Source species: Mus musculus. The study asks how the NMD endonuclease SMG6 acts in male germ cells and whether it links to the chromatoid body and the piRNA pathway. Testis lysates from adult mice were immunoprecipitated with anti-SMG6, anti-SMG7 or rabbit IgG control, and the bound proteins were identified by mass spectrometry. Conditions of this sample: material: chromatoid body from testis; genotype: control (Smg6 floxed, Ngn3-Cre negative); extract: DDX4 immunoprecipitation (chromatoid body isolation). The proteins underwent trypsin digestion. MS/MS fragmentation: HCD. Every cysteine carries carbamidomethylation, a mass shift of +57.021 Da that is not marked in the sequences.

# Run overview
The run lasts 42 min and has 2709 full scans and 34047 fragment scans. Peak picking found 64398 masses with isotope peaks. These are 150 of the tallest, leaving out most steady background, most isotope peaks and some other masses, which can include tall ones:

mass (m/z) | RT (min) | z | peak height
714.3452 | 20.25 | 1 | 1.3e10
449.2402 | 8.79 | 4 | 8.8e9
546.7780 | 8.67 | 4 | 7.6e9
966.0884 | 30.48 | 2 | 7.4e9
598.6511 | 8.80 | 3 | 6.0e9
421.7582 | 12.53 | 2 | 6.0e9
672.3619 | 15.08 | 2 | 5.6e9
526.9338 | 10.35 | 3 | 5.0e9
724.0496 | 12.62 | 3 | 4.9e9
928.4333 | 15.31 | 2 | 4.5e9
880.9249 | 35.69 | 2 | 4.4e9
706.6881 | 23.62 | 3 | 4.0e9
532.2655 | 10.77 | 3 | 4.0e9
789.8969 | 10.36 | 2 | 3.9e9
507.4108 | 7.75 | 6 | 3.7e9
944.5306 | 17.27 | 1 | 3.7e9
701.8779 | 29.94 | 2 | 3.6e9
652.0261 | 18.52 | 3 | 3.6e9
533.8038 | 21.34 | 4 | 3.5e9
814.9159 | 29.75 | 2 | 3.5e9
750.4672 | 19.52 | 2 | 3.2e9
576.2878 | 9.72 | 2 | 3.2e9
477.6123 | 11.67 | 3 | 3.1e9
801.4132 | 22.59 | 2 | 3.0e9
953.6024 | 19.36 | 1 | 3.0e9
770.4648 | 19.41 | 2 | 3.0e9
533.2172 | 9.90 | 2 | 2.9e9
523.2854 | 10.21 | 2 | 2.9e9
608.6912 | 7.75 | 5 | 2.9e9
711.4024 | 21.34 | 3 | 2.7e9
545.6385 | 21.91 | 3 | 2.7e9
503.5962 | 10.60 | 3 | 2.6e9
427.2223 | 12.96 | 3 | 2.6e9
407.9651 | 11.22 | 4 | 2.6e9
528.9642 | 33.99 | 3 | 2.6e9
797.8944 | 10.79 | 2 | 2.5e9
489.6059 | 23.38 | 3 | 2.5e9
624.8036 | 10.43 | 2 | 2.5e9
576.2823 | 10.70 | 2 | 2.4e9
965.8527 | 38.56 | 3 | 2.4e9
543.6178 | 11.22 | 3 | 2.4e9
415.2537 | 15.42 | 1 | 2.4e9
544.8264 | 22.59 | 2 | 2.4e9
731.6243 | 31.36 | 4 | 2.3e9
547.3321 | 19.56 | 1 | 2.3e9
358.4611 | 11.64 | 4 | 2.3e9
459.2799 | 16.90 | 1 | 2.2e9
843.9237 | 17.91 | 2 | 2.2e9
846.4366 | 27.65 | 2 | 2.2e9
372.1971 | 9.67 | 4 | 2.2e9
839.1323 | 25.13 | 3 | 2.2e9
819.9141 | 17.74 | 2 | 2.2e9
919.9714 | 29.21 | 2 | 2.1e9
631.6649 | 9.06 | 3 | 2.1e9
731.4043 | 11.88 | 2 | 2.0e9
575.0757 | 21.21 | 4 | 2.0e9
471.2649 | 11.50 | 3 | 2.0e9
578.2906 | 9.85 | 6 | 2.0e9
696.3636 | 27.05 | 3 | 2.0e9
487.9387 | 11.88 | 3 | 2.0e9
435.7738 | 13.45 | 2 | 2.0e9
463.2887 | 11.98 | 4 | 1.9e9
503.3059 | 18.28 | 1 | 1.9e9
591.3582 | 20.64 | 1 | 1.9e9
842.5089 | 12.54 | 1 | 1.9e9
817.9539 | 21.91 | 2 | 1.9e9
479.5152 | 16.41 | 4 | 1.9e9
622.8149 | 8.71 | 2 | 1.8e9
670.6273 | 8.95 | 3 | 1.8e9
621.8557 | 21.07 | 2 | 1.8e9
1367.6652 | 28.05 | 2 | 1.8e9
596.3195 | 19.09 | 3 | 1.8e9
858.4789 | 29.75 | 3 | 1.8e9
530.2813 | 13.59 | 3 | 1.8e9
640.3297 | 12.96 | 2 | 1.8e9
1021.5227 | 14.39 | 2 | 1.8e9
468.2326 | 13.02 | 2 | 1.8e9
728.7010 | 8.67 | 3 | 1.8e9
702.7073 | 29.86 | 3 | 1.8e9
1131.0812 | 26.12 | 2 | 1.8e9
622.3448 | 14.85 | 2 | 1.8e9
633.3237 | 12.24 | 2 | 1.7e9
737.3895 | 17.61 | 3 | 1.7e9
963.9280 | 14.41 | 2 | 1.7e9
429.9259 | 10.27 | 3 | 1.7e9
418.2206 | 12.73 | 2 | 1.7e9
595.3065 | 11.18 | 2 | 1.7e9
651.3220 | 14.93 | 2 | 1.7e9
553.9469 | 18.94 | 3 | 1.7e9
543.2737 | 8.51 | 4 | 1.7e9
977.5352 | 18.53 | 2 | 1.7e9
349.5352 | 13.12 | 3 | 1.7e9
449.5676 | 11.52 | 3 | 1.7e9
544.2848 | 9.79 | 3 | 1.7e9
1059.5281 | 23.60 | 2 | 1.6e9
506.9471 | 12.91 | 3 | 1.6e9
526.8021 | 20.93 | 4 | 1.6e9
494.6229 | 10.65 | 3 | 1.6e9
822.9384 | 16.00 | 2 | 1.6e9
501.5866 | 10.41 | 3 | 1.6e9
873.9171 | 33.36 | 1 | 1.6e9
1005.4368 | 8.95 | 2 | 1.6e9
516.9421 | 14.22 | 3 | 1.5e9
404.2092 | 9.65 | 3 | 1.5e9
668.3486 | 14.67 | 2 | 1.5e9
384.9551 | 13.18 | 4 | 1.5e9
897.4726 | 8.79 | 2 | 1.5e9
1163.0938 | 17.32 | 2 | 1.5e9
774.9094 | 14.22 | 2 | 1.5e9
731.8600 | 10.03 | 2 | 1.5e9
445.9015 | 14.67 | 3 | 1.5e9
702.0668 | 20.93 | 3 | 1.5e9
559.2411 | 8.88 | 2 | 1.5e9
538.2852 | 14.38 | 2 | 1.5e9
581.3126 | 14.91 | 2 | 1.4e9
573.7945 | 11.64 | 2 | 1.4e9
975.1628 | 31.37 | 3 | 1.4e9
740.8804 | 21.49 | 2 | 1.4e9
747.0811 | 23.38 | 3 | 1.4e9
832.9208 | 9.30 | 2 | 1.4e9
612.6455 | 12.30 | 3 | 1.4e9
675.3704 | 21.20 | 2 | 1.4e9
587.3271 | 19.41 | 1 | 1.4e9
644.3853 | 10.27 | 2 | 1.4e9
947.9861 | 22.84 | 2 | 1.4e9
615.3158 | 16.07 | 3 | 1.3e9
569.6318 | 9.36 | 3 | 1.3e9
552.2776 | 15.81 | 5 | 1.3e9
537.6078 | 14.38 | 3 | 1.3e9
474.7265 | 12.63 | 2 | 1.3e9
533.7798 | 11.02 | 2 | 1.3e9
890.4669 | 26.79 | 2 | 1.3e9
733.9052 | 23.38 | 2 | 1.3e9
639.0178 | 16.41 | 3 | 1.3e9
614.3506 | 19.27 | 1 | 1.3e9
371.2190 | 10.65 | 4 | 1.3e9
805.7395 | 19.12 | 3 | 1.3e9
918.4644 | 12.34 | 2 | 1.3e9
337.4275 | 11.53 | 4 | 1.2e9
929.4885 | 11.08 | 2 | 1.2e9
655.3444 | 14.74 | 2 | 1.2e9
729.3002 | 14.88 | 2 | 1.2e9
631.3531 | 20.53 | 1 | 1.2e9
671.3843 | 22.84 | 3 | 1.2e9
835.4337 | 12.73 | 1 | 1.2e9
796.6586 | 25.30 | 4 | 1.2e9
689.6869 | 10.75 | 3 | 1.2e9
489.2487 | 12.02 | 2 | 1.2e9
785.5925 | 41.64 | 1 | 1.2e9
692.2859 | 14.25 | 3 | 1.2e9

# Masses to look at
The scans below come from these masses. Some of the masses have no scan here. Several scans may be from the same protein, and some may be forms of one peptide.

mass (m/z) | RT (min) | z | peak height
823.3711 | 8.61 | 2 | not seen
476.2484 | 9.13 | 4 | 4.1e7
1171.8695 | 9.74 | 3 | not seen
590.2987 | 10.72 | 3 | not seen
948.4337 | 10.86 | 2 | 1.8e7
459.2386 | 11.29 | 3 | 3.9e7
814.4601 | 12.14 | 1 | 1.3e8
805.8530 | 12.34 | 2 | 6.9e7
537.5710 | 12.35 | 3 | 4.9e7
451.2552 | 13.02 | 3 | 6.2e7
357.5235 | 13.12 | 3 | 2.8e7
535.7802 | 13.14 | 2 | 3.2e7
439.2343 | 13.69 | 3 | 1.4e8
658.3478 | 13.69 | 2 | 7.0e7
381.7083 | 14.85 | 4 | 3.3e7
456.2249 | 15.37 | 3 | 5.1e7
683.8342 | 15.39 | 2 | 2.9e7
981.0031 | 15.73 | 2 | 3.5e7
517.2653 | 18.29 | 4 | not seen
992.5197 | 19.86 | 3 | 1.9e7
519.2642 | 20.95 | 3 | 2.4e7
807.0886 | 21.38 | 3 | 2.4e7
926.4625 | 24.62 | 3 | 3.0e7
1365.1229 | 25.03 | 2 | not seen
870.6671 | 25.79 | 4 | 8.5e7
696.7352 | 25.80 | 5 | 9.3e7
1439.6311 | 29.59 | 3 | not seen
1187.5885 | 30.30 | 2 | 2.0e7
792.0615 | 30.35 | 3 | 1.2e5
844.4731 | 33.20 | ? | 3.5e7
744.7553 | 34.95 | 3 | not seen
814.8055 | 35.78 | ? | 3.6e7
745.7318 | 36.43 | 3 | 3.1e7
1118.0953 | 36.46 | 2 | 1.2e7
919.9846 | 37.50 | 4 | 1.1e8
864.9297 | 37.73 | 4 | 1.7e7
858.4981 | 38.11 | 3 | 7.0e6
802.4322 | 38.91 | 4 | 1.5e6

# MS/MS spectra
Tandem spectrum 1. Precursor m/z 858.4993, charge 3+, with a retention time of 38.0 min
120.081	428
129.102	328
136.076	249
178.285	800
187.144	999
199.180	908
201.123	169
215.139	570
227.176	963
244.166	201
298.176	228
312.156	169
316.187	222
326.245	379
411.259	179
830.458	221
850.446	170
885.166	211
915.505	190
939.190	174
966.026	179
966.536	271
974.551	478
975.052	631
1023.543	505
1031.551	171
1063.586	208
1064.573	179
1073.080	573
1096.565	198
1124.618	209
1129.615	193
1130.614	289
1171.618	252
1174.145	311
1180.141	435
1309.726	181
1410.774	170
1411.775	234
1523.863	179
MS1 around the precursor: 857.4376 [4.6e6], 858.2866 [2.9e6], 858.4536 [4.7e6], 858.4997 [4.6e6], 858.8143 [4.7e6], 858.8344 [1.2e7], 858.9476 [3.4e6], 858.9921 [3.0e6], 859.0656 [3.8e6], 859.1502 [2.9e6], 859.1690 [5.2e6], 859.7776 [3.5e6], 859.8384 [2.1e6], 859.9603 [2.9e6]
Interpretation: IIVVSNPVDILTFVTWKLSGFPK
Assignment confidence: 90%
Matched peaks: y2 (244.17) | y9 (1063.59) | y11 (1309.73) | y12 (1410.77) | y13 (1523.86) | y17++ (974.55) | y20++ (1124.62) | y21++ (1174.15) | b2 (227.18) | b3 (326.25) | y1-H2O (129.10) | y17-NH3++ (966.03) | a2 (199.18) | internal-PVD (312.16) | Imm-F (120.08) | y17-NH3++ isotope (966.54) | y17++ isotope (975.05) | y12 isotope (1411.78)

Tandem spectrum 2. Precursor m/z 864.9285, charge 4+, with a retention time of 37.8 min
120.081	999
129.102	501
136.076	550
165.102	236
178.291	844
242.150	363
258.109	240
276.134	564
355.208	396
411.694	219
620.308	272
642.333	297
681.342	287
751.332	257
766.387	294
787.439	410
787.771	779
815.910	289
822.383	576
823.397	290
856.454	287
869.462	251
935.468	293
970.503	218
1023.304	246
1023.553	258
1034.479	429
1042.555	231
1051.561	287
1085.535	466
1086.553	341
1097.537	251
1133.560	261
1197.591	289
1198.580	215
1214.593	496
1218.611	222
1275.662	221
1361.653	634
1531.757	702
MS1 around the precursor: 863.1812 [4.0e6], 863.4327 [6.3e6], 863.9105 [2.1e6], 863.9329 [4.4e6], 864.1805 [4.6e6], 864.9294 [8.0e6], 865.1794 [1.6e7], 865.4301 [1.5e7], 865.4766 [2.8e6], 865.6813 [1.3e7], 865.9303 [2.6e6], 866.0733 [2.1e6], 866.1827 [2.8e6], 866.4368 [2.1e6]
Interpretation: no confident match

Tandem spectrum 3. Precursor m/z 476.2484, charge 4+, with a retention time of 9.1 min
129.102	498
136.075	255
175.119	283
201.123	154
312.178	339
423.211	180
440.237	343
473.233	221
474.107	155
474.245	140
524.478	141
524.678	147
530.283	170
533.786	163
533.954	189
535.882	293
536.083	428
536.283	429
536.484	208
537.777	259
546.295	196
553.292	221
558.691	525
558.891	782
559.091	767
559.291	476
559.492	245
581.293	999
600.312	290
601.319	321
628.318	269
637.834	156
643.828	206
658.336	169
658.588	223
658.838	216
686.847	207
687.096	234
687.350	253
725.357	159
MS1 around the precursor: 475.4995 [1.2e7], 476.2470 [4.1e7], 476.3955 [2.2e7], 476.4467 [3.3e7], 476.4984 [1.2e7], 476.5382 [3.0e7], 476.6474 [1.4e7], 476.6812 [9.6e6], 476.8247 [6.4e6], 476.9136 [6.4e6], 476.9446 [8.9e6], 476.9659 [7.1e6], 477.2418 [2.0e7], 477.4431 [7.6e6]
Interpretation: TRQQNISMQRQENLR
Assignment confidence: 90%
Matched peaks: y1 (175.12) | y8++ (537.78) | y9++ (581.29) | y10++ (637.83) | b5 (628.32)

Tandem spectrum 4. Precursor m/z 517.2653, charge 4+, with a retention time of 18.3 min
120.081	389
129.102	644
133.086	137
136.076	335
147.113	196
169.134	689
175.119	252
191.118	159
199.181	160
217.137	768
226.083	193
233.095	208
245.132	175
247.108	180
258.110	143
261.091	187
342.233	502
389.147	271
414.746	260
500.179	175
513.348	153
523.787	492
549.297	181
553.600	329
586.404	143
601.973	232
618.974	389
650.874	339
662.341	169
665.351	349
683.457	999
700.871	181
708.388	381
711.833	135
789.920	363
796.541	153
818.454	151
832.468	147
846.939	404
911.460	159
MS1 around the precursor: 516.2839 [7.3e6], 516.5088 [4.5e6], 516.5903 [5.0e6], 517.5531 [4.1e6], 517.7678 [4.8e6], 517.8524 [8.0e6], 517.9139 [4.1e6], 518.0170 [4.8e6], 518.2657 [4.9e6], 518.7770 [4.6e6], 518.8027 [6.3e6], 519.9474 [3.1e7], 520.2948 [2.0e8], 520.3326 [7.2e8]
Interpretation: IMENYDCDTKLPGLLKR
Assignment confidence: 99%
Matched peaks: y1 (175.12) | y5 (586.40) | y6 (683.46) | y6++ (342.23) | y7 (796.54) | y9++ (513.35) | y11++ (650.87) | y12++ (708.39) | y13++ (789.92) | y14++ (846.94) | y15++ (911.46) | b2 (245.13) | a2 (217.14) | internal-ME-CO (233.10) | internal-ME (261.09) | Imm-Y (136.08)

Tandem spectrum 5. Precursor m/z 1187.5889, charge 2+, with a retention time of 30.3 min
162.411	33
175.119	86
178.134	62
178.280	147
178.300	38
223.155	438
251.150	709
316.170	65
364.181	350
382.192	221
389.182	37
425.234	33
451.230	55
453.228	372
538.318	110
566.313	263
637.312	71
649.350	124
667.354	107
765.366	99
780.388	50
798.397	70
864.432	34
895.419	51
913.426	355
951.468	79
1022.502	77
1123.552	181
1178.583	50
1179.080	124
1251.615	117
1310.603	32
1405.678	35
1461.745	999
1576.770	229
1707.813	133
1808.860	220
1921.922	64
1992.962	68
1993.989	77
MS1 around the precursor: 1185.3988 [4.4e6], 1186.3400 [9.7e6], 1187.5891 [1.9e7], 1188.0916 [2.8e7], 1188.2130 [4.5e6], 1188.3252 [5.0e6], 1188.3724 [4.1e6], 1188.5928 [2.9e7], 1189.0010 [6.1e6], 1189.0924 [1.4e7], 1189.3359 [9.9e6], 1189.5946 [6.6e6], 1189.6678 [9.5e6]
Interpretation: HLMALTMDPLQTASVQWFER
Assignment confidence: 99%
Matched peaks: y1 (175.12) | y3 (451.23) | y4 (637.31) | y5 (765.37) | y6 (864.43) | y7 (951.47) | y8 (1022.50) | y12 (1461.75) | y13 (1576.77) | y14 (1707.81) | y15 (1808.86) | y16 (1921.92) | y17 (1992.96) | b2 (251.15) | b3 (382.19) | b4 (453.23) | b5 (566.31) | b6 (667.35) | b7 (798.40) | b8 (913.43) | b10 (1123.55) | b11 (1251.62) | b3-H2O (364.18) | b6-H2O (649.35) | b7-H2O (780.39) | b8-H2O (895.42) | b13-H2O (1405.68) | a2 (223.16) | a4 (425.23) | a5 (538.32) | parent-H2O++ (1178.58) | parent-NH3++ (1179.08) | internal-LMA (316.17)

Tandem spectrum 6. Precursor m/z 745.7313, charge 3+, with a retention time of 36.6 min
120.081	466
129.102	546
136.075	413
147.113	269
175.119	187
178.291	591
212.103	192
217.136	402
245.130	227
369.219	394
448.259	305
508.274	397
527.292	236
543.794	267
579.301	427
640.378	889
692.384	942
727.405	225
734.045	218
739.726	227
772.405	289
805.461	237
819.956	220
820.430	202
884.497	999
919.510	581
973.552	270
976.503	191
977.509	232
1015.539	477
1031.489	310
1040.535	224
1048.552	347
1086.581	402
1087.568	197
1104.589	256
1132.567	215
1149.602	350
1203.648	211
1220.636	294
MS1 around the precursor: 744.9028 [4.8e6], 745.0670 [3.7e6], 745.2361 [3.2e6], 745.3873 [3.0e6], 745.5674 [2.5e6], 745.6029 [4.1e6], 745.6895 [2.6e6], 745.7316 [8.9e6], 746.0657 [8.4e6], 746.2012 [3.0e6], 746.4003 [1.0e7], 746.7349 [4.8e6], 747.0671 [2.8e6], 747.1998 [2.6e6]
Interpretation: IRQELPFMATENIIMAMVK
Assignment confidence: 99%
Matched peaks: y1 (147.11) | y4 (448.26) | y5 (579.30) | y6 (692.38) | y7 (805.46) | y8 (919.51) | y9 (1048.55) | y10 (1149.60) | y11 (1220.64) | b4 (527.29) | b5 (640.38) | b6++ (369.22) | b7 (884.50) | b8 (1015.54) | b8++ (508.27) | b9 (1086.58) | b9++ (543.79) | b13++ (772.41) | y1-H2O (129.10) | y10-NH3 (1132.57) | b14-NH3++ (820.43) | parent-H2O+++ (739.73) | internal-PF (245.13) | Imm-F (120.08)

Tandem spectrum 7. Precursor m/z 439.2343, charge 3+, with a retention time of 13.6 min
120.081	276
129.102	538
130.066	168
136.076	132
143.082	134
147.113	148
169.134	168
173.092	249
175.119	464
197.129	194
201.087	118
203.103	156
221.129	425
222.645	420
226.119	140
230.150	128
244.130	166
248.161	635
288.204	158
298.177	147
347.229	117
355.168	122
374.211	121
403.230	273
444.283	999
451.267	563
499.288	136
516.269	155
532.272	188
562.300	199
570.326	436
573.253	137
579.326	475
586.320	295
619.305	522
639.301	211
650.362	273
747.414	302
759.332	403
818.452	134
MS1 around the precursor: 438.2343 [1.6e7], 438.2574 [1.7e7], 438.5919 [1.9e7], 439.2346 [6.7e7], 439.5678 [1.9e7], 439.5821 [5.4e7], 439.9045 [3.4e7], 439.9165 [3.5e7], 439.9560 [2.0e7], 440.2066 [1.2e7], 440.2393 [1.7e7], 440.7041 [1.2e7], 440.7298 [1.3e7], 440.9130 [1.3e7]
Interpretation: AEDKEWIPVTK
Assignment confidence: 99%
Matched peaks: y1 (147.11) | y2 (248.16) | y3 (347.23) | y4 (444.28) | y4++ (222.65) | b2 (201.09) | b5 (573.25) | b6 (759.33) | y1-H2O (129.10) | y2-H2O (230.15) | a2 (173.09) | internal-PVT (298.18)
Apparently also in the isolation window: GASKEILSEVER, charge 3, m/z 439.90; its peaks: y1 (175.12) | y3 (403.23) | y4 (532.27) | b6 (586.32) | y5 (619.31)

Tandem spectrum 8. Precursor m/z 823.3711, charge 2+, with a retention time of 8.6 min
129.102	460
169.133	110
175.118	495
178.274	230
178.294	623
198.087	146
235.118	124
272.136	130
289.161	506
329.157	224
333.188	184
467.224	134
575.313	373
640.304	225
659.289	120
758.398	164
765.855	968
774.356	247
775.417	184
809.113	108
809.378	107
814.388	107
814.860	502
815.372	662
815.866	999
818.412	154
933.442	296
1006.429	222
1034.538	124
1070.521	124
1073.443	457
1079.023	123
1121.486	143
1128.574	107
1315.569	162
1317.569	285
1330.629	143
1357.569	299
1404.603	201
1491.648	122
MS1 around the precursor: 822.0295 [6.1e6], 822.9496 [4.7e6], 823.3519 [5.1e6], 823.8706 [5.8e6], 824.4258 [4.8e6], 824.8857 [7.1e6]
Interpretation: DGRPVN[Deamidated]SNCEINNR
Assignment confidence: 75%
Could also be: DGRPVNSNCEIN[Deamidated]NR [5%]
Matched peaks, taking the likeliest candidate: y1 (175.12) | y2 (289.16) | y8 (1006.43) | y9 (1121.49) | y11 (1317.57) | y11++ (659.29) | y13++ (765.86) | b3 (329.16) | b6 (640.30) | b12 (1357.57) | y2-NH3 (272.14) | parent-NH3++ (814.86)

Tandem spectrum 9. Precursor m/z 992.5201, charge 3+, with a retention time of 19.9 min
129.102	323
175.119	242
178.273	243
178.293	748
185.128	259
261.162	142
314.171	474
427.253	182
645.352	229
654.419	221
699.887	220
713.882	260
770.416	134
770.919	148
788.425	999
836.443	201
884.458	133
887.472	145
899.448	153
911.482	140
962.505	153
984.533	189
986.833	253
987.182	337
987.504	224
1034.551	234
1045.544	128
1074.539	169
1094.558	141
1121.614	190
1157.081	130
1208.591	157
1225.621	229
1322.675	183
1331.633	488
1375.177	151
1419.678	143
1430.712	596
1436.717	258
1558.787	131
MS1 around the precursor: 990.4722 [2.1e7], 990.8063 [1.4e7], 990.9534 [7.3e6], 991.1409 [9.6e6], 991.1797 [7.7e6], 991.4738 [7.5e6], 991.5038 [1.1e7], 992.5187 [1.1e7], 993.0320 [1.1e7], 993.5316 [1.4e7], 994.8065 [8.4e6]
Interpretation: LLGELHNLRDQHLNNSSFVPSTSLQR
Assignment confidence: 90%
Matched peaks: y1 (175.12) | y7 (788.43) | y9 (1034.55) | y10 (1121.61) | y12 (1322.68) | y13 (1436.72) | y20++ (1157.08) | y21++ (1225.62) | y24++ (1375.18) | b11++ (645.35) | b12++ (713.88) | b13++ (770.42) | b15++ (884.46) | b19++ (1094.56) | y13-NH3 (1419.68) | y16-NH3++ (899.45) | b17-H2O++ (962.51) | parent-NH3+++ (986.83) | b13++ isotope (770.92)

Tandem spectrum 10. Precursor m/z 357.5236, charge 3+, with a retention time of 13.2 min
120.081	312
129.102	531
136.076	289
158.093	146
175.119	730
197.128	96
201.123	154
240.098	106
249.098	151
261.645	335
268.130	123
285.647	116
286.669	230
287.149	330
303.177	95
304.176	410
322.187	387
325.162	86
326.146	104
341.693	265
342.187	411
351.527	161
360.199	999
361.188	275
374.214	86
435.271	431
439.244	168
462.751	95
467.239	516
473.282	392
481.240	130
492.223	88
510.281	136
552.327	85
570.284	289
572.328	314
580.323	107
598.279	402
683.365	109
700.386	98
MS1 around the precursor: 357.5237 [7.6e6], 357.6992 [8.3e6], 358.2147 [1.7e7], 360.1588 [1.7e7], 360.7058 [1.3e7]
Interpretation: FRYMLGQR
Assignment confidence: 99%
Matched peaks: y1 (175.12) | y2 (303.18) | y3 (360.20) | y4 (473.28) | b2 (304.18) | b3 (467.24) | b4 (598.28) | y1-NH3 (158.09) | y3-H2O (342.19) | b2-NH3 (287.15) | a3 (439.24) | a4 (570.28) | Imm-F (120.08) | Imm-Y (136.08)

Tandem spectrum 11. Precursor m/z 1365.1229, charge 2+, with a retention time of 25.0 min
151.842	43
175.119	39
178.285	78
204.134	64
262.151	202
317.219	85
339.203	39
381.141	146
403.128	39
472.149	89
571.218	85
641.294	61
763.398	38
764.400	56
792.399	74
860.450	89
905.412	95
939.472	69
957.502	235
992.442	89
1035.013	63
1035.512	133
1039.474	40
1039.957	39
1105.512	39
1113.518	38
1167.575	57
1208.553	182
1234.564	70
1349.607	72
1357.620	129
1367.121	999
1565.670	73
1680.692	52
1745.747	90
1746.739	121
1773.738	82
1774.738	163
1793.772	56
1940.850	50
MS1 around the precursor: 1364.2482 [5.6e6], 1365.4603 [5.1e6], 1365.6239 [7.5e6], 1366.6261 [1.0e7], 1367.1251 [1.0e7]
Interpretation: [Acetyl]-AECCVPVCPRPMCIPPPYADLGK
Assignment confidence: 90%
Matched peaks: y2 (204.13) | y3 (317.22) | y7 (763.40) | y8 (860.45) | y9 (957.50) | b3 (403.13)

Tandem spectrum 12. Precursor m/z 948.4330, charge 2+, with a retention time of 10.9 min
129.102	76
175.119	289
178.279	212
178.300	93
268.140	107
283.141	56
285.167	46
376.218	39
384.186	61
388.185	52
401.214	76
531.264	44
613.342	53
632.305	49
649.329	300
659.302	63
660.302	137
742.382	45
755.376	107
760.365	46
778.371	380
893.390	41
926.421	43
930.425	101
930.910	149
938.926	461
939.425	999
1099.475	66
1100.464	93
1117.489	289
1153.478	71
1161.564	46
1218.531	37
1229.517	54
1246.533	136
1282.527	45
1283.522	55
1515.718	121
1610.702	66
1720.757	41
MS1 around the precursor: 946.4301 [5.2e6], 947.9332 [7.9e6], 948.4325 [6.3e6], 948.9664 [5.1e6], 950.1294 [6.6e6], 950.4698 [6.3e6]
Interpretation: QRKAEEMEDEPFTER selected as M+1
Assignment confidence: 99%
Matched peaks: y1 (175.12) | y5 (649.33) | y6 (778.37) | y7 (893.39) | y9 (1153.48) | y10 (1282.53) | y13 (1610.70) | b2 (285.17) | b5 (613.34) | b6 (742.38) | b9 (1117.49) | b10 (1246.53) | b14 (1720.76) | y3-NH3 (388.19) | y5-NH3 (632.31) | y6-H2O (760.37) | b2-NH3 (268.14) | b9-H2O (1099.48) | b9-NH3 (1100.46) | b10-NH3 (1229.52) | parent-H2O++ (938.93) | parent-NH3++ (939.43) | y10 isotope (1283.52)

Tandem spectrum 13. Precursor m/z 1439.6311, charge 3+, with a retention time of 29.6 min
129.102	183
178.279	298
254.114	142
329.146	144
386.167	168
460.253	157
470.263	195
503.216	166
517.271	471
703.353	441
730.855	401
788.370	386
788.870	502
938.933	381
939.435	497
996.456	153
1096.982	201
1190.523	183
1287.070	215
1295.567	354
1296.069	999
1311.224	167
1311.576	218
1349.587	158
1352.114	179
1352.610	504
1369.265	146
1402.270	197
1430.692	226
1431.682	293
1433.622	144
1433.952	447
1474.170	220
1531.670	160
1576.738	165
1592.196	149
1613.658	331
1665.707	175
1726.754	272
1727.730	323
Interpretation: no reliable match

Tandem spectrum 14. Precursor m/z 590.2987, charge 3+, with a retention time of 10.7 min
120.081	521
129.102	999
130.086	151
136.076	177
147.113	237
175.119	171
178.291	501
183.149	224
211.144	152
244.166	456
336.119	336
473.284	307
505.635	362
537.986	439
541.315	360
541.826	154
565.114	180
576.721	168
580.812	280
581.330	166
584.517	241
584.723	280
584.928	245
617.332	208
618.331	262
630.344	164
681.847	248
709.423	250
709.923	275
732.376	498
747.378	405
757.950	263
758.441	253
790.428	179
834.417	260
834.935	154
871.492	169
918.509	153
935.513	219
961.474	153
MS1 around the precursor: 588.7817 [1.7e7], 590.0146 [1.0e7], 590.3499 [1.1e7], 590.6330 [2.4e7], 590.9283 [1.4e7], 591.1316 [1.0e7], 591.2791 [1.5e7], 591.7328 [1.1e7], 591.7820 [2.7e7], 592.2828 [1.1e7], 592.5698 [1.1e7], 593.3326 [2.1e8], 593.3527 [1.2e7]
Interpretation: TGFTESVEKATNSNRK
Assignment confidence: 99%
Matched peaks: y1 (147.11) | y5 (618.33) | y8 (918.51) | y11++ (617.33) | y12++ (681.85) | y13++ (732.38) | y15++ (834.42) | y1-H2O (129.10) | y1-NH3 (130.09) | b9-H2O (961.47) | Imm-F (120.08)

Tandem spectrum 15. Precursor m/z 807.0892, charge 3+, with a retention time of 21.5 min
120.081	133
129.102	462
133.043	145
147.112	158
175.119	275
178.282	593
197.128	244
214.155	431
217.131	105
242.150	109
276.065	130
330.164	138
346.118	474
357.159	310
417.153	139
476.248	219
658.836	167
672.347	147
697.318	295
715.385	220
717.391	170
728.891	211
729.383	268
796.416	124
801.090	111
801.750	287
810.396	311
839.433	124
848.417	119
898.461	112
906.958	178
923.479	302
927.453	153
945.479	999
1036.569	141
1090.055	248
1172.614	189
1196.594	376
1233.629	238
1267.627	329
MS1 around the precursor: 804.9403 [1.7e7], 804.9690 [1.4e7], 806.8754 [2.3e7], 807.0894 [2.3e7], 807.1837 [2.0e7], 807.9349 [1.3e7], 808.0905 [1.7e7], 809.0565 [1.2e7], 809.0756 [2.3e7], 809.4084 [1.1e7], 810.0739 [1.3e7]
Interpretation: QLSENRKPFNFLPMQINTNK
Assignment confidence: 90%
Matched peaks: y1 (147.11) | y4 (476.25) | y6 (717.39) | y7 (848.42) | y8 (945.48) | b2 (242.15) | y1-H2O (129.10) | b7-NH3 (839.43) | b10-H2O (1196.59) | b11-H2O++ (672.35) | b12-H2O++ (728.89) | b12-NH3++ (729.38) | b15-H2O++ (906.96) | a2 (214.16) | parent-H2O+++ (801.09) | internal-LSE (330.16) | internal-PMQ (357.16) | Imm-F (120.08)

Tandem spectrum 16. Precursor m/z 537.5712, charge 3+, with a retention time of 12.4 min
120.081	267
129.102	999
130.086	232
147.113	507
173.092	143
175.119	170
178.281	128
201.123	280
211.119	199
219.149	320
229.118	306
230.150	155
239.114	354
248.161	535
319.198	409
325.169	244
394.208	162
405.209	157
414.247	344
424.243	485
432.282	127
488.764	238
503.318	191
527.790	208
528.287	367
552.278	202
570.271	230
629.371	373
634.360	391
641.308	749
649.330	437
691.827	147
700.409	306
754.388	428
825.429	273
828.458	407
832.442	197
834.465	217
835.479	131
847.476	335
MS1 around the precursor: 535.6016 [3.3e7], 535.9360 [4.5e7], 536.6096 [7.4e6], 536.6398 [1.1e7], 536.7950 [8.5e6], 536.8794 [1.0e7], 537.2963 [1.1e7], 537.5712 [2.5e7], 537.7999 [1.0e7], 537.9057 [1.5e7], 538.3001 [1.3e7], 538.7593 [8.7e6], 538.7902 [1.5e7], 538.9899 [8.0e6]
Interpretation: KAEEMEDEPFTER
Assignment confidence: 90%
Matched peaks: y1 (175.12) | y3 (405.21) | y4 (552.28) | y5 (649.33) | y5++ (325.17) | Imm-F (120.08)

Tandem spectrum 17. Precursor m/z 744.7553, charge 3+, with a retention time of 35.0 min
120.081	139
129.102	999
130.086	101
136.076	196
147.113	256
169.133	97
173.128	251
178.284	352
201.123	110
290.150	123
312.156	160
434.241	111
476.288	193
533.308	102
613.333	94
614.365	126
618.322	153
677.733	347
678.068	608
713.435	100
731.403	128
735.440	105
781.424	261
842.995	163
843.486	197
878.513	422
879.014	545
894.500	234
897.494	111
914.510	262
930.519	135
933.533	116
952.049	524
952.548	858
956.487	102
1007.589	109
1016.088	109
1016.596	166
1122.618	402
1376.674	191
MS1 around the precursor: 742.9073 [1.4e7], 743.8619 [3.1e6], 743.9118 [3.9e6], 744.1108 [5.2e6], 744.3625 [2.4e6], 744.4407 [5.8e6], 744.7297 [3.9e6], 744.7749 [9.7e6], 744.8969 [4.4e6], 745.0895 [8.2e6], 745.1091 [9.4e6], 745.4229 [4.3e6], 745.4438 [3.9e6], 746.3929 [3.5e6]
Interpretation: CKIIVVSNPVDILTFVTWK
Assignment confidence: 99%
Matched peaks: y1 (147.11) | y3 (434.24) | y4 (533.31) | y6 (781.42) | y7 (894.50) | y8 (1007.59) | y9 (1122.62) | b5 (614.37) | b6 (713.44) | b8 (914.51) | b11++ (613.33) | y1-H2O (129.10) | y1-NH3 (130.09) | internal-PVD (312.16) | Imm-F (120.08)

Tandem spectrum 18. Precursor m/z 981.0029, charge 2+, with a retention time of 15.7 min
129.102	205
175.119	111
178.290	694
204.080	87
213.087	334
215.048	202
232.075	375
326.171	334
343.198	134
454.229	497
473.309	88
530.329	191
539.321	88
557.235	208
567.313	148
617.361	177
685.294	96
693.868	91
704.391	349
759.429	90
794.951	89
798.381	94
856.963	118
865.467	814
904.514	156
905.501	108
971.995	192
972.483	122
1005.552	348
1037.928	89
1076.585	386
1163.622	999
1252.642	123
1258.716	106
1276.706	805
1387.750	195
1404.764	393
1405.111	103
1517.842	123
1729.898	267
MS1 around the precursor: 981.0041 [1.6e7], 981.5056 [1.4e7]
Interpretation: ACPDLQLSATSISSGPTKK
Assignment confidence: 99%
Matched peaks: y4 (473.31) | y5 (530.33) | y6 (617.36) | y7 (704.39) | y9 (904.51) | y10 (1005.55) | y11 (1076.59) | y12 (1163.62) | y13 (1276.71) | y14 (1404.76) | y15 (1517.84) | y15++ (759.43) | y17++ (865.47) | b2 (232.08) | b5 (557.24) | b6 (685.29) | b7 (798.38) | y1-H2O (129.10) | y14-NH3 (1387.75) | y17-NH3++ (856.96) | a2 (204.08) | parent-H2O++ (972.00) | parent-NH3++ (972.48) | internal-PD (213.09) | internal-PDL (326.17) | internal-PDLQ (454.23) | internal-PDLQL (567.31)

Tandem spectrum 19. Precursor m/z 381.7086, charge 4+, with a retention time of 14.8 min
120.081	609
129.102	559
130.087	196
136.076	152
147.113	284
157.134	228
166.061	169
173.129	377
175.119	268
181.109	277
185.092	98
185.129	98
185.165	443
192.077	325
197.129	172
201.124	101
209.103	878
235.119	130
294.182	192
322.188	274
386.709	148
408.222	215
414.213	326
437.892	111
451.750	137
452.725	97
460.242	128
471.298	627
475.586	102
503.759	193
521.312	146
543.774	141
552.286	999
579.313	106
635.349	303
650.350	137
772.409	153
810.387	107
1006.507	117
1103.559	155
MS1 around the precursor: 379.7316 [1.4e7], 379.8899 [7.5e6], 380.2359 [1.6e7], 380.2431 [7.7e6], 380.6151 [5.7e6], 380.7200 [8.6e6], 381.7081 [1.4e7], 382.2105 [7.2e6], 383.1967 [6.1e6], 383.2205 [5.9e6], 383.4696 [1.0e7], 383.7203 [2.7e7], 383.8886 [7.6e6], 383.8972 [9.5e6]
Interpretation: VIAHPSFHNINFK
Assignment confidence: 99%
Matched peaks: y1 (147.11) | y2 (294.18) | y3 (408.22) | y4 (521.31) | y5 (635.35) | y6 (772.41) | y6++ (386.71) | y7++ (460.24) | y8 (1006.51) | y8++ (503.76) | y9 (1103.56) | y9++ (552.29) | y10+++ (414.21) | y11+++ (437.89) | y12+++ (475.59) | y1-H2O (129.10) | y1-NH3 (130.09) | y9-NH3++ (543.77) | a2 (185.17) | internal-IA-CO (157.13) | internal-AH-CO (181.11) | internal-PS (185.09) | internal-IA (185.13) | internal-AH (209.10) | internal-HP (235.12) | internal-IAH (322.19) | Imm-F (120.08)

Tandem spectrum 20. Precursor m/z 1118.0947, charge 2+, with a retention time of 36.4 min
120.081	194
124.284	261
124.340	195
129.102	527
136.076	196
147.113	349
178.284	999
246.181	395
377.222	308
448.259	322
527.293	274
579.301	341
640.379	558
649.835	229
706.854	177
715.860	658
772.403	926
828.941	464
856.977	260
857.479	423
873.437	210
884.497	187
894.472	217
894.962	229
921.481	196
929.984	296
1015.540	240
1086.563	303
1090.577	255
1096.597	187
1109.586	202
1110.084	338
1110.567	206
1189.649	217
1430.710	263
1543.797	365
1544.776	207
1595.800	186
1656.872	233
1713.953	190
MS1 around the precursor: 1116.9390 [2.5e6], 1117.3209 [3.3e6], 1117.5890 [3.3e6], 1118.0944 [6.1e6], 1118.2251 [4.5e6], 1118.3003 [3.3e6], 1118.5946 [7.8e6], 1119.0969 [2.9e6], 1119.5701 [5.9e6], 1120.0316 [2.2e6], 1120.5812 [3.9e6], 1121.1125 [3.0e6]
The same neutral mass as scan 6, in a different charge state and at about the same time. Recurring here: that scan's b4, b5, b7, b8, b13++, y1, y4 and y5.
Interpretation: IRQELPFMATENIIMAMVK
Assignment confidence: 90%
Matched peaks: y1 (147.11) | y2 (246.18) | y3 (377.22) | y4 (448.26) | y5 (579.30) | y14 (1595.80) | b4 (527.29) | b5 (640.38) | b7 (884.50) | b8 (1015.54) | b12 (1430.71) | b12++ (715.86) | b13 (1543.80) | b13++ (772.40) | b14 (1656.87) | b14++ (828.94) | b15++ (894.47) | b16++ (929.98) | y1-H2O (129.10) | b11-H2O++ (649.84) | b12-H2O++ (706.85) | parent-NH3++ (1109.59) | Imm-F (120.08) | parent-NH3++ isotope (1110.08)

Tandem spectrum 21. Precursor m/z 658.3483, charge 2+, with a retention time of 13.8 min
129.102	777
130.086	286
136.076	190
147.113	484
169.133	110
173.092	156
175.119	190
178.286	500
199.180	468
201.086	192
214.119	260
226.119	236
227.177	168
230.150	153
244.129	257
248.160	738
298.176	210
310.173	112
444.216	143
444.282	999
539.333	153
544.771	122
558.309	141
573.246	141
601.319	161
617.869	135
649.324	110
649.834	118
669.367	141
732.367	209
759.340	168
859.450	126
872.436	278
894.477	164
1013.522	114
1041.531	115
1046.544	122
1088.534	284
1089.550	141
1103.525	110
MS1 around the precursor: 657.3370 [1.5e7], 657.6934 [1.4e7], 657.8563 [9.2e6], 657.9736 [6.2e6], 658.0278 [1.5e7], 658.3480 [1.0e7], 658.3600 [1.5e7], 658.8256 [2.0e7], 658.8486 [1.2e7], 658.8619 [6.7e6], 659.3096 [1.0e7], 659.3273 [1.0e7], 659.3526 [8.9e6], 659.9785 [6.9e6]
The same neutral mass as scan 7, in a different charge state and at about the same time. The peaks in common include scan 7's b2, b5, b6, y1, y2 and y4.
Interpretation: AEDKEWIPVTK
Assignment confidence: 99%
Matched peaks: y1 (147.11) | y2 (248.16) | y4 (444.28) | y9++ (558.31) | b2 (201.09) | b4 (444.22) | b5 (573.25) | b6 (759.34) | y1-H2O (129.10) | y1-NH3 (130.09) | y2-H2O (230.15) | a2 (173.09) | parent-NH3++ (649.83) | internal-PVT (298.18)

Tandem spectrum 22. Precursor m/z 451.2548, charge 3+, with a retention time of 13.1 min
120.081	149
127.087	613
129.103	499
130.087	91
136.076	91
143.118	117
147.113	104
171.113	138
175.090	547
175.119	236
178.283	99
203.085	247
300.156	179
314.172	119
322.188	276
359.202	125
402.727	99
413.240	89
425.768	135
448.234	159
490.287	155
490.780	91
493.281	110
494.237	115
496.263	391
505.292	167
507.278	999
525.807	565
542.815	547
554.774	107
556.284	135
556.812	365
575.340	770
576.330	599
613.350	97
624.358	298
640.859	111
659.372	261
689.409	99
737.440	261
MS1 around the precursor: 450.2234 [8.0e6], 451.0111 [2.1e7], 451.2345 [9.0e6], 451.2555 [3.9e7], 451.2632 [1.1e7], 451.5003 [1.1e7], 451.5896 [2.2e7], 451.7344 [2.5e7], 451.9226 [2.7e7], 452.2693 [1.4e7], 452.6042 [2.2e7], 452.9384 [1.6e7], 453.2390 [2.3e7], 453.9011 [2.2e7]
Interpretation: AMVAEIIKHSPR
Assignment confidence: 99%
Matched peaks: y1 (175.12) | y3 (359.20) | y4 (496.26) | y5 (624.36) | y6 (737.44) | y7++ (425.77) | y8++ (490.29) | y9++ (525.81) | y10++ (575.34) | y11++ (640.86) | b2 (203.09) | a2 (175.09) | internal-VAE (300.16) | internal-AEI (314.17) | internal-VAEI (413.24)

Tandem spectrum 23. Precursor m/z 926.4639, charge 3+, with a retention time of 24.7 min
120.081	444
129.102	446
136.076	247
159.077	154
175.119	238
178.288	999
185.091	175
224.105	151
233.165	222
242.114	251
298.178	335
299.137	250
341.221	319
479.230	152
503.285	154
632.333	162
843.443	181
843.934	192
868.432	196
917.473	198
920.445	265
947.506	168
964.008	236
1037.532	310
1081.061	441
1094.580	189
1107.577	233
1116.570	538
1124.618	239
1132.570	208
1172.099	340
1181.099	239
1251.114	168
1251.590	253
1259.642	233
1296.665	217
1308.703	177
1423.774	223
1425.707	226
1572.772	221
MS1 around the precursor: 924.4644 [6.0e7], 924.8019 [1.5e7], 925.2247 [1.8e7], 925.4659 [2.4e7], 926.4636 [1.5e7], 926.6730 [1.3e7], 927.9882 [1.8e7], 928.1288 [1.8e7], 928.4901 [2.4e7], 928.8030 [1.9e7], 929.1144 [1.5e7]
Interpretation: GTTGTQASFLQLFEGDHQKVEQLDK
Assignment confidence: 99%
Matched peaks: y4 (503.29) | y5 (632.33) | y9 (1124.62) | y11 (1296.67) | y12 (1425.71) | y13 (1572.77) | y14++ (843.44) | y16++ (964.01) | y17++ (1037.53) | y18++ (1081.06) | y19++ (1116.57) | y22++ (1259.64) | b2 (159.08) | y1-H2O (129.10) | y9-NH3 (1107.58) | y20-NH3++ (1172.10) | y22-NH3++ (1251.11) | b3-H2O (242.11) | b4-H2O (299.14) | Imm-F (120.08)

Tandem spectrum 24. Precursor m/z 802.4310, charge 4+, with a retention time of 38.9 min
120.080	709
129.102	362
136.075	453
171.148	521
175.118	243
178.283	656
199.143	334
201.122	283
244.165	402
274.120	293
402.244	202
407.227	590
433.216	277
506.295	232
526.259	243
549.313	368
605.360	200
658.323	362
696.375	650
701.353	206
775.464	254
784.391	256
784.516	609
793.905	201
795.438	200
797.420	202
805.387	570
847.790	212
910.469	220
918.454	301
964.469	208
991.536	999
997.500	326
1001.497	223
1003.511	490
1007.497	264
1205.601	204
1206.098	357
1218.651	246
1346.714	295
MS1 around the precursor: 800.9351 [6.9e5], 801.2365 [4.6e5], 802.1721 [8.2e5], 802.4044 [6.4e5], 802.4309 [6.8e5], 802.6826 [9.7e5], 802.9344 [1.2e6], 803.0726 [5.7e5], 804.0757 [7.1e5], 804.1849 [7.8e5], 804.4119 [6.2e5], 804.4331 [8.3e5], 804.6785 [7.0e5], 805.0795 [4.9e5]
Interpretation: ICLAEAFLTADTILNTLQNISEGLVVYPK
Assignment confidence: 90%
Matched peaks: y2 (244.17) | y3 (407.23) | y4 (506.30) | y5 (605.36) | y7 (775.46) | y9 (991.54) | y11 (1218.65) | y12 (1346.71) | b2 (274.12) | b6 (658.32) | b7 (805.39) | b8 (918.45) | b11 (1205.60) | y1-H2O (129.10) | b9-H2O (1001.50) | internal-IS (201.12) | Imm-F (120.08) | Imm-Y (136.08)
Apparently also in the isolation window: VVFVDYGDRDVVSTKDILSVSDVFFQVR, charge 4, m/z 801.92; its peaks: y1 (175.12) | b2 (199.14) | y3 (402.24) | y4 (549.31) | y5 (696.38) | y7 (910.47) | y8 (997.50)

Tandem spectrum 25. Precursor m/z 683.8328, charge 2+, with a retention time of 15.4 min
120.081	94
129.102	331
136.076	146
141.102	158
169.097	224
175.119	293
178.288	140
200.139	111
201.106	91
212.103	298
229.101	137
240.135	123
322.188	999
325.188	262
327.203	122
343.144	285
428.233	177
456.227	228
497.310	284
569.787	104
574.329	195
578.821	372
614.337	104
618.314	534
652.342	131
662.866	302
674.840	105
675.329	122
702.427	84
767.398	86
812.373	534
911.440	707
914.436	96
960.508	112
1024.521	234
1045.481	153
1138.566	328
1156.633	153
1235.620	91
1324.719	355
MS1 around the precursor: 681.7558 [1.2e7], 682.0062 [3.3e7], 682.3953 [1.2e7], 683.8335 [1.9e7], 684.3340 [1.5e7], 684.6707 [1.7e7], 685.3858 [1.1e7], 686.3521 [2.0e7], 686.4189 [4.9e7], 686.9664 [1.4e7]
Interpretation: MPNIVCSKDFR
Assignment confidence: 99%
Matched peaks: y1 (175.12) | y2 (322.19) | y5 (652.34) | y6 (812.37) | y7 (911.44) | y8 (1024.52) | y9 (1138.57) | y9++ (569.79) | y10 (1235.62) | y10++ (618.31) | b2 (229.10) | b3 (343.14) | b4 (456.23) | b9 (1045.48) | a2 (201.11) | a4 (428.23) | internal-PN (212.10) | internal-PNI (325.19) | internal-NIV (327.20) | Imm-F (120.08)

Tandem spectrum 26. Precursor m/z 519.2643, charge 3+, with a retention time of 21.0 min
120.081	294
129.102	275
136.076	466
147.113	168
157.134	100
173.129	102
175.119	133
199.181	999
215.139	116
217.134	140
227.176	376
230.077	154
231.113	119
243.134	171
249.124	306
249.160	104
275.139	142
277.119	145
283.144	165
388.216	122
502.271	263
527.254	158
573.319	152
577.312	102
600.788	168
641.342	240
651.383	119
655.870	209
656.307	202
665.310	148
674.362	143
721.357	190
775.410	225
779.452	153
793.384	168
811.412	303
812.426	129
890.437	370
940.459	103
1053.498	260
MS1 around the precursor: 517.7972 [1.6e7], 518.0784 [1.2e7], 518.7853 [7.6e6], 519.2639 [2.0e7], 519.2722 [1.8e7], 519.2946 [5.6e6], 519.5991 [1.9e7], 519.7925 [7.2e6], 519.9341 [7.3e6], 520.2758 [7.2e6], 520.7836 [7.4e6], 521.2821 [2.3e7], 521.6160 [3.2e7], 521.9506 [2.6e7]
Interpretation: LLEFYDTTAHFAK
Assignment confidence: 99%
Matched peaks: y1 (147.11) | y5 (573.32) | y6 (674.36) | y7 (775.41) | y8 (890.44) | y9 (1053.50) | y9++ (527.25) | y10++ (600.79) | y11++ (665.31) | b2 (227.18) | y1-H2O (129.10) | y11-H2O++ (656.31) | a2 (199.18) | internal-LE-CO (215.14) | internal-LE (243.13) | internal-EF-CO (249.12) | internal-EF (277.12) | Imm-F (120.08) | Imm-Y (136.08)

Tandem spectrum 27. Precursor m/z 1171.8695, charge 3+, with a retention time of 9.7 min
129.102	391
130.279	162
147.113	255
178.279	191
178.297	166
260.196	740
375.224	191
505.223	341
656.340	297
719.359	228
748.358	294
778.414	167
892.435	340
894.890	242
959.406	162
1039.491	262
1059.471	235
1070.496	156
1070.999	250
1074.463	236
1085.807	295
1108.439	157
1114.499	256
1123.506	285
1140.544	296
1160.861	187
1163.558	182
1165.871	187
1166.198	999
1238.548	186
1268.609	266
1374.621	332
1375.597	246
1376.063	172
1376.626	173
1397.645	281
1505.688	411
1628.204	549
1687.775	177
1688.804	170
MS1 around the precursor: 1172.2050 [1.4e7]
Interpretation: SSSKDSRPSQAAGDNQGDEAKEQTFSGGTSQDIK
Assignment confidence: 90%
Matched peaks: y1 (147.11) | y2 (260.20) | y3 (375.22) | y9 (892.44) | y10 (1039.49) | y11 (1140.54) | y12 (1268.61) | y13 (1397.65) | y20++ (1070.50) | b5 (505.22) | b7 (748.36) | b14 (1374.62) | b18++ (894.89) | b19++ (959.41) | b22++ (1123.51) | y1-H2O (129.10) | b11-NH3 (1114.50) | parent-H2O+++ (1165.87) | parent-NH3+++ (1166.20) | y20++ isotope (1071.00)

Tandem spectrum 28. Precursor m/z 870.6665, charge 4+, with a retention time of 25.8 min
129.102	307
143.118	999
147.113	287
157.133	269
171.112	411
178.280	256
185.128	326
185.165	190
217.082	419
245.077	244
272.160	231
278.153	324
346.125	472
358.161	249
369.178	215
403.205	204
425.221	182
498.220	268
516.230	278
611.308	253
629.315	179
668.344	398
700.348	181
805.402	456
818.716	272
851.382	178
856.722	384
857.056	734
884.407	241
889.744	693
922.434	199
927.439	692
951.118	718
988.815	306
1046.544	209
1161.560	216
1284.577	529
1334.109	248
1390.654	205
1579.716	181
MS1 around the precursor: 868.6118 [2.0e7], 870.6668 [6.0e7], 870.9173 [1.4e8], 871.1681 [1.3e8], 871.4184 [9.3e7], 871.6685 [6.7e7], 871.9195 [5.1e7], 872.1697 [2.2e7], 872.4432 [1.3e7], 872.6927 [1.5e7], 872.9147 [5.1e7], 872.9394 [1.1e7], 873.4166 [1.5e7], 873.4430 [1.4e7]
Interpretation: GLTDELALVDNNEEKMKGETMDLQHGSVFMK
Assignment confidence: 99%
Matched peaks: y1 (147.11) | y2 (278.15) | y3 (425.22) | y6 (668.34) | y7 (805.40) | y7++ (403.21) | y9 (1046.54) | y10 (1161.56) | y14 (1579.72) | y22++ (1284.58) | y22+++ (856.72) | y23++ (1334.11) | y23+++ (889.74) | y24++ (1390.65) | y24+++ (927.44) | y25+++ (951.12) | y26+++ (988.82) | b2 (171.11) | b3 (272.16) | b5 (516.23) | b6 (629.32) | b7 (700.35) | y1-H2O (129.10) | b4-H2O (369.18) | b5-H2O (498.22) | b6-H2O (611.31) | a2 (143.12) | internal-LA-CO (157.13) | internal-LA (185.13) | internal-TD (217.08) | internal-DE (245.08) | internal-TDE (346.13) | internal-DEL (358.16) | y22+++ isotope (857.06)

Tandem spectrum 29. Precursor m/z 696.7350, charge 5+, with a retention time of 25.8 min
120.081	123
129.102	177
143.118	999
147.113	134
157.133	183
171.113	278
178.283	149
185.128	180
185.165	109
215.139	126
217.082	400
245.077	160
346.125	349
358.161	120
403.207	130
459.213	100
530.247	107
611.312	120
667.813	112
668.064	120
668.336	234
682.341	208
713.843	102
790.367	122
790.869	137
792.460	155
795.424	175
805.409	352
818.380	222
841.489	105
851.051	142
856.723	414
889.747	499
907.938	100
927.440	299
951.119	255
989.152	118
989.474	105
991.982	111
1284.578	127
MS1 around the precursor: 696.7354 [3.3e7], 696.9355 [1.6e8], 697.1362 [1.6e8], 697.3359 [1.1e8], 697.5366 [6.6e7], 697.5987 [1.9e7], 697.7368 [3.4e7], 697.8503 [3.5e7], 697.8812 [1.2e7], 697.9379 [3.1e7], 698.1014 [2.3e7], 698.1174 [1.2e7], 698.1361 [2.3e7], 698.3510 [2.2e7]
The same neutral mass as scan 28, at another charge and at about the same time. Shared peaks include that scan's y1, y7, y7++, y22++, y22+++, y23+++, y24+++ and y25+++.
Interpretation: GLTDELALVDNNEEKMKGETMDLQHGSVFMK
Assignment confidence: 90%
Matched peaks: y1 (147.11) | y7 (805.41) | y7++ (403.21) | y14++ (790.37) | y21+++ (818.38) | y22++ (1284.58) | y22+++ (856.72) | y23+++ (889.75) | y24+++ (927.44) | y25+++ (951.12) | b2 (171.11) | y1-H2O (129.10) | b7-H2O (682.34) | b8-H2O (795.42) | a2 (143.12) | internal-LA-CO (157.13) | internal-LA (185.13) | internal-LT (215.14) | internal-TD (217.08) | internal-DE (245.08) | internal-TDE (346.13) | internal-DEL (358.16) | Imm-F (120.08) | y14++ isotope (790.87)

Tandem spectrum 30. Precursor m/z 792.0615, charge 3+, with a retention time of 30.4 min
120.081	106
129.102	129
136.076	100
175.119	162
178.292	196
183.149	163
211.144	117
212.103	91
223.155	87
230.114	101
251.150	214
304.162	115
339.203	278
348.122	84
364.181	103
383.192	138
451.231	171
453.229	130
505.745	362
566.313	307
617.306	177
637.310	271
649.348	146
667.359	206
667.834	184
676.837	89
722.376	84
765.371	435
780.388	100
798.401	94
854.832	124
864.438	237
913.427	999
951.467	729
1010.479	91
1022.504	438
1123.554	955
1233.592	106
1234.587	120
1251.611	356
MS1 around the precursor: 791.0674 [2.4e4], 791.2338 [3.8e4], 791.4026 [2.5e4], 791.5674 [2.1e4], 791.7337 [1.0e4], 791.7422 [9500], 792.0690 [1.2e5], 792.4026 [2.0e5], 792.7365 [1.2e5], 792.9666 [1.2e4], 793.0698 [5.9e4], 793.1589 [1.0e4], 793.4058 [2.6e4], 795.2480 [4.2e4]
Same neutral mass as scan 5, in a different charge state and at about the same time. The peaks in common include that scan's b8, y1, y3, y4, y5, y6, y7 and y8.
Interpretation: HLMALTMDPLQTASVQWFER
Assignment confidence: 99%
Matched peaks: y1 (175.12) | y2 (304.16) | y3 (451.23) | y4 (637.31) | y5 (765.37) | y5++ (383.19) | y6 (864.44) | y7 (951.47) | y8 (1022.50) | b2 (251.15) | b4 (453.23) | b5 (566.31) | b6 (667.36) | b7 (798.40) | b8 (913.43) | b9 (1010.48) | b9++ (505.75) | b12++ (676.84) | y12-H2O++ (722.38) | b3-H2O (364.18) | b6-H2O (649.35) | b7-H2O (780.39) | b11-NH3 (1234.59) | b11-H2O++ (617.31) | b12-H2O++ (667.83) | a2 (223.16) | internal-PL-CO (183.15) | internal-PL (211.14) | internal-QT-H2O (212.10) | internal-QT (230.11) | internal-PLQ (339.20) | internal-TMD (348.12) | Imm-F (120.08)

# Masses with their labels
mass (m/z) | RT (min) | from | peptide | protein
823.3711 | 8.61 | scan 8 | DGRPVN[Deamidated]SNCEINNR (uncertain) | Pcm1, if the peptide is right
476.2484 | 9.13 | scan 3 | TRQQNISMQRQENLR | Pcm1
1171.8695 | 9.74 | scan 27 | SSSKDSRPSQAAGDNQGDEAKEQTFSGGTSQDIK | Thrap3
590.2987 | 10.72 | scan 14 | TGFTESVEKATNSNRK | Pcm1
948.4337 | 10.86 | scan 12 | QRKAEEMEDEPFTER selected as M+1 | Thrap3
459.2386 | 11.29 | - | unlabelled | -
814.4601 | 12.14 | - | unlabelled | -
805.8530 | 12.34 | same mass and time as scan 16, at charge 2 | KAEEMEDEPFTER | Thrap3
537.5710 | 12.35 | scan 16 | KAEEMEDEPFTER | Thrap3
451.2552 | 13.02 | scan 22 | AMVAEIIKHSPR | Ldhal6b
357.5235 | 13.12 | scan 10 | FRYMLGQR | Ldhal6b
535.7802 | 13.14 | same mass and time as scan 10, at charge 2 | FRYMLGQR | Ldhal6b
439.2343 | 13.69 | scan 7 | AEDKEWIPVTK | Rps2
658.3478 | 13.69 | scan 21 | AEDKEWIPVTK | Rps2
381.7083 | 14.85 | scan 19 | VIAHPSFHNINFK | Supt6h
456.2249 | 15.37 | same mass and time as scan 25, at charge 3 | MPNIVCSKDFR | Ldhal6b
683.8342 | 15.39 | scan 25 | MPNIVCSKDFR | Ldhal6b
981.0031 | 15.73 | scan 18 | ACPDLQLSATSISSGPTKK | Pcm1
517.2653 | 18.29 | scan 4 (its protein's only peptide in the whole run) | IMENYDCDTKLPGLLKR | Abcf3 (rests on one peptide)
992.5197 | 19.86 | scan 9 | LLGELHNLRDQHLNNSSFVPSTSLQR | Pcm1
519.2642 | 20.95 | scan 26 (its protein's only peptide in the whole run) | LLEFYDTTAHFAK | Cog7 (rests on one peptide)
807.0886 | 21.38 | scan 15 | QLSENRKPFNFLPMQINTNK | Pcm1
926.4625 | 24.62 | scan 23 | GTTGTQASFLQLFEGDHQKVEQLDK | Adsl
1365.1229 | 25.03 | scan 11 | [Acetyl]-AECCVPVCPRPMCIPPPYADLGK | Vdac2
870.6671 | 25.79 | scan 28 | GLTDELALVDNNEEKMKGETMDLQHGSVFMK | Ldhal6b
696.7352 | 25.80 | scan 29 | GLTDELALVDNNEEKMKGETMDLQHGSVFMK | Ldhal6b
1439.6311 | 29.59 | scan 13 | unlabelled | -
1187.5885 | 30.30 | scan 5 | HLMALTMDPLQTASVQWFER | Adsl
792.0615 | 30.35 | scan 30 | HLMALTMDPLQTASVQWFER | Adsl
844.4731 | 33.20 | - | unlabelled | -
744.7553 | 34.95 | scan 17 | CKIIVVSNPVDILTFVTWK | Ldhal6b
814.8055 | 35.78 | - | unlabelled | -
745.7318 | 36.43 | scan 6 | IRQELPFMATENIIMAMVK | Adsl
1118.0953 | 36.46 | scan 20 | IRQELPFMATENIIMAMVK | Adsl
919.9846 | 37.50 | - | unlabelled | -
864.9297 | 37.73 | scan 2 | unlabelled | -
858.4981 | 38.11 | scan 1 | IIVVSNPVDILTFVTWKLSGFPK | Ldhal6b
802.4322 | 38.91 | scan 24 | ICLAEAFLTADTILNTLQNISEGLVVYPK | Adsl

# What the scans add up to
- Scans 1, 10, 17, 22, 25, 28 and 29: 6 peptides of L-lactate dehydrogenase (Ldhal6b, Q8BVP2). These scans cover residues 93-134, 169-205 and 220-227 of its 382 residues.
- Scans 3, 9, 14, 15 and 18: 5 peptides of Pericentriolar material 1 protein (Pcm1, Q9R0L6). These scans cover residues 133-152, 413-438, 767-785, 968-982 and 1223-1238 of its 2025 residues. Scan 8 may belong here too.
- Scans 5, 6, 20, 23, 24 and 30: 4 peptides of Adenylosuccinate lyase (Adsl, P54822). These scans cover residues 200-224, 310-329, 339-367 and 373-391 of its 484 residues.
- Scans 12, 16 and 27: 3 peptides of Thyroid hormone receptor-associated protein 3 (Thrap3, Q569Z6). These scans cover residues 182-215 and 479-493 of its 951 residues.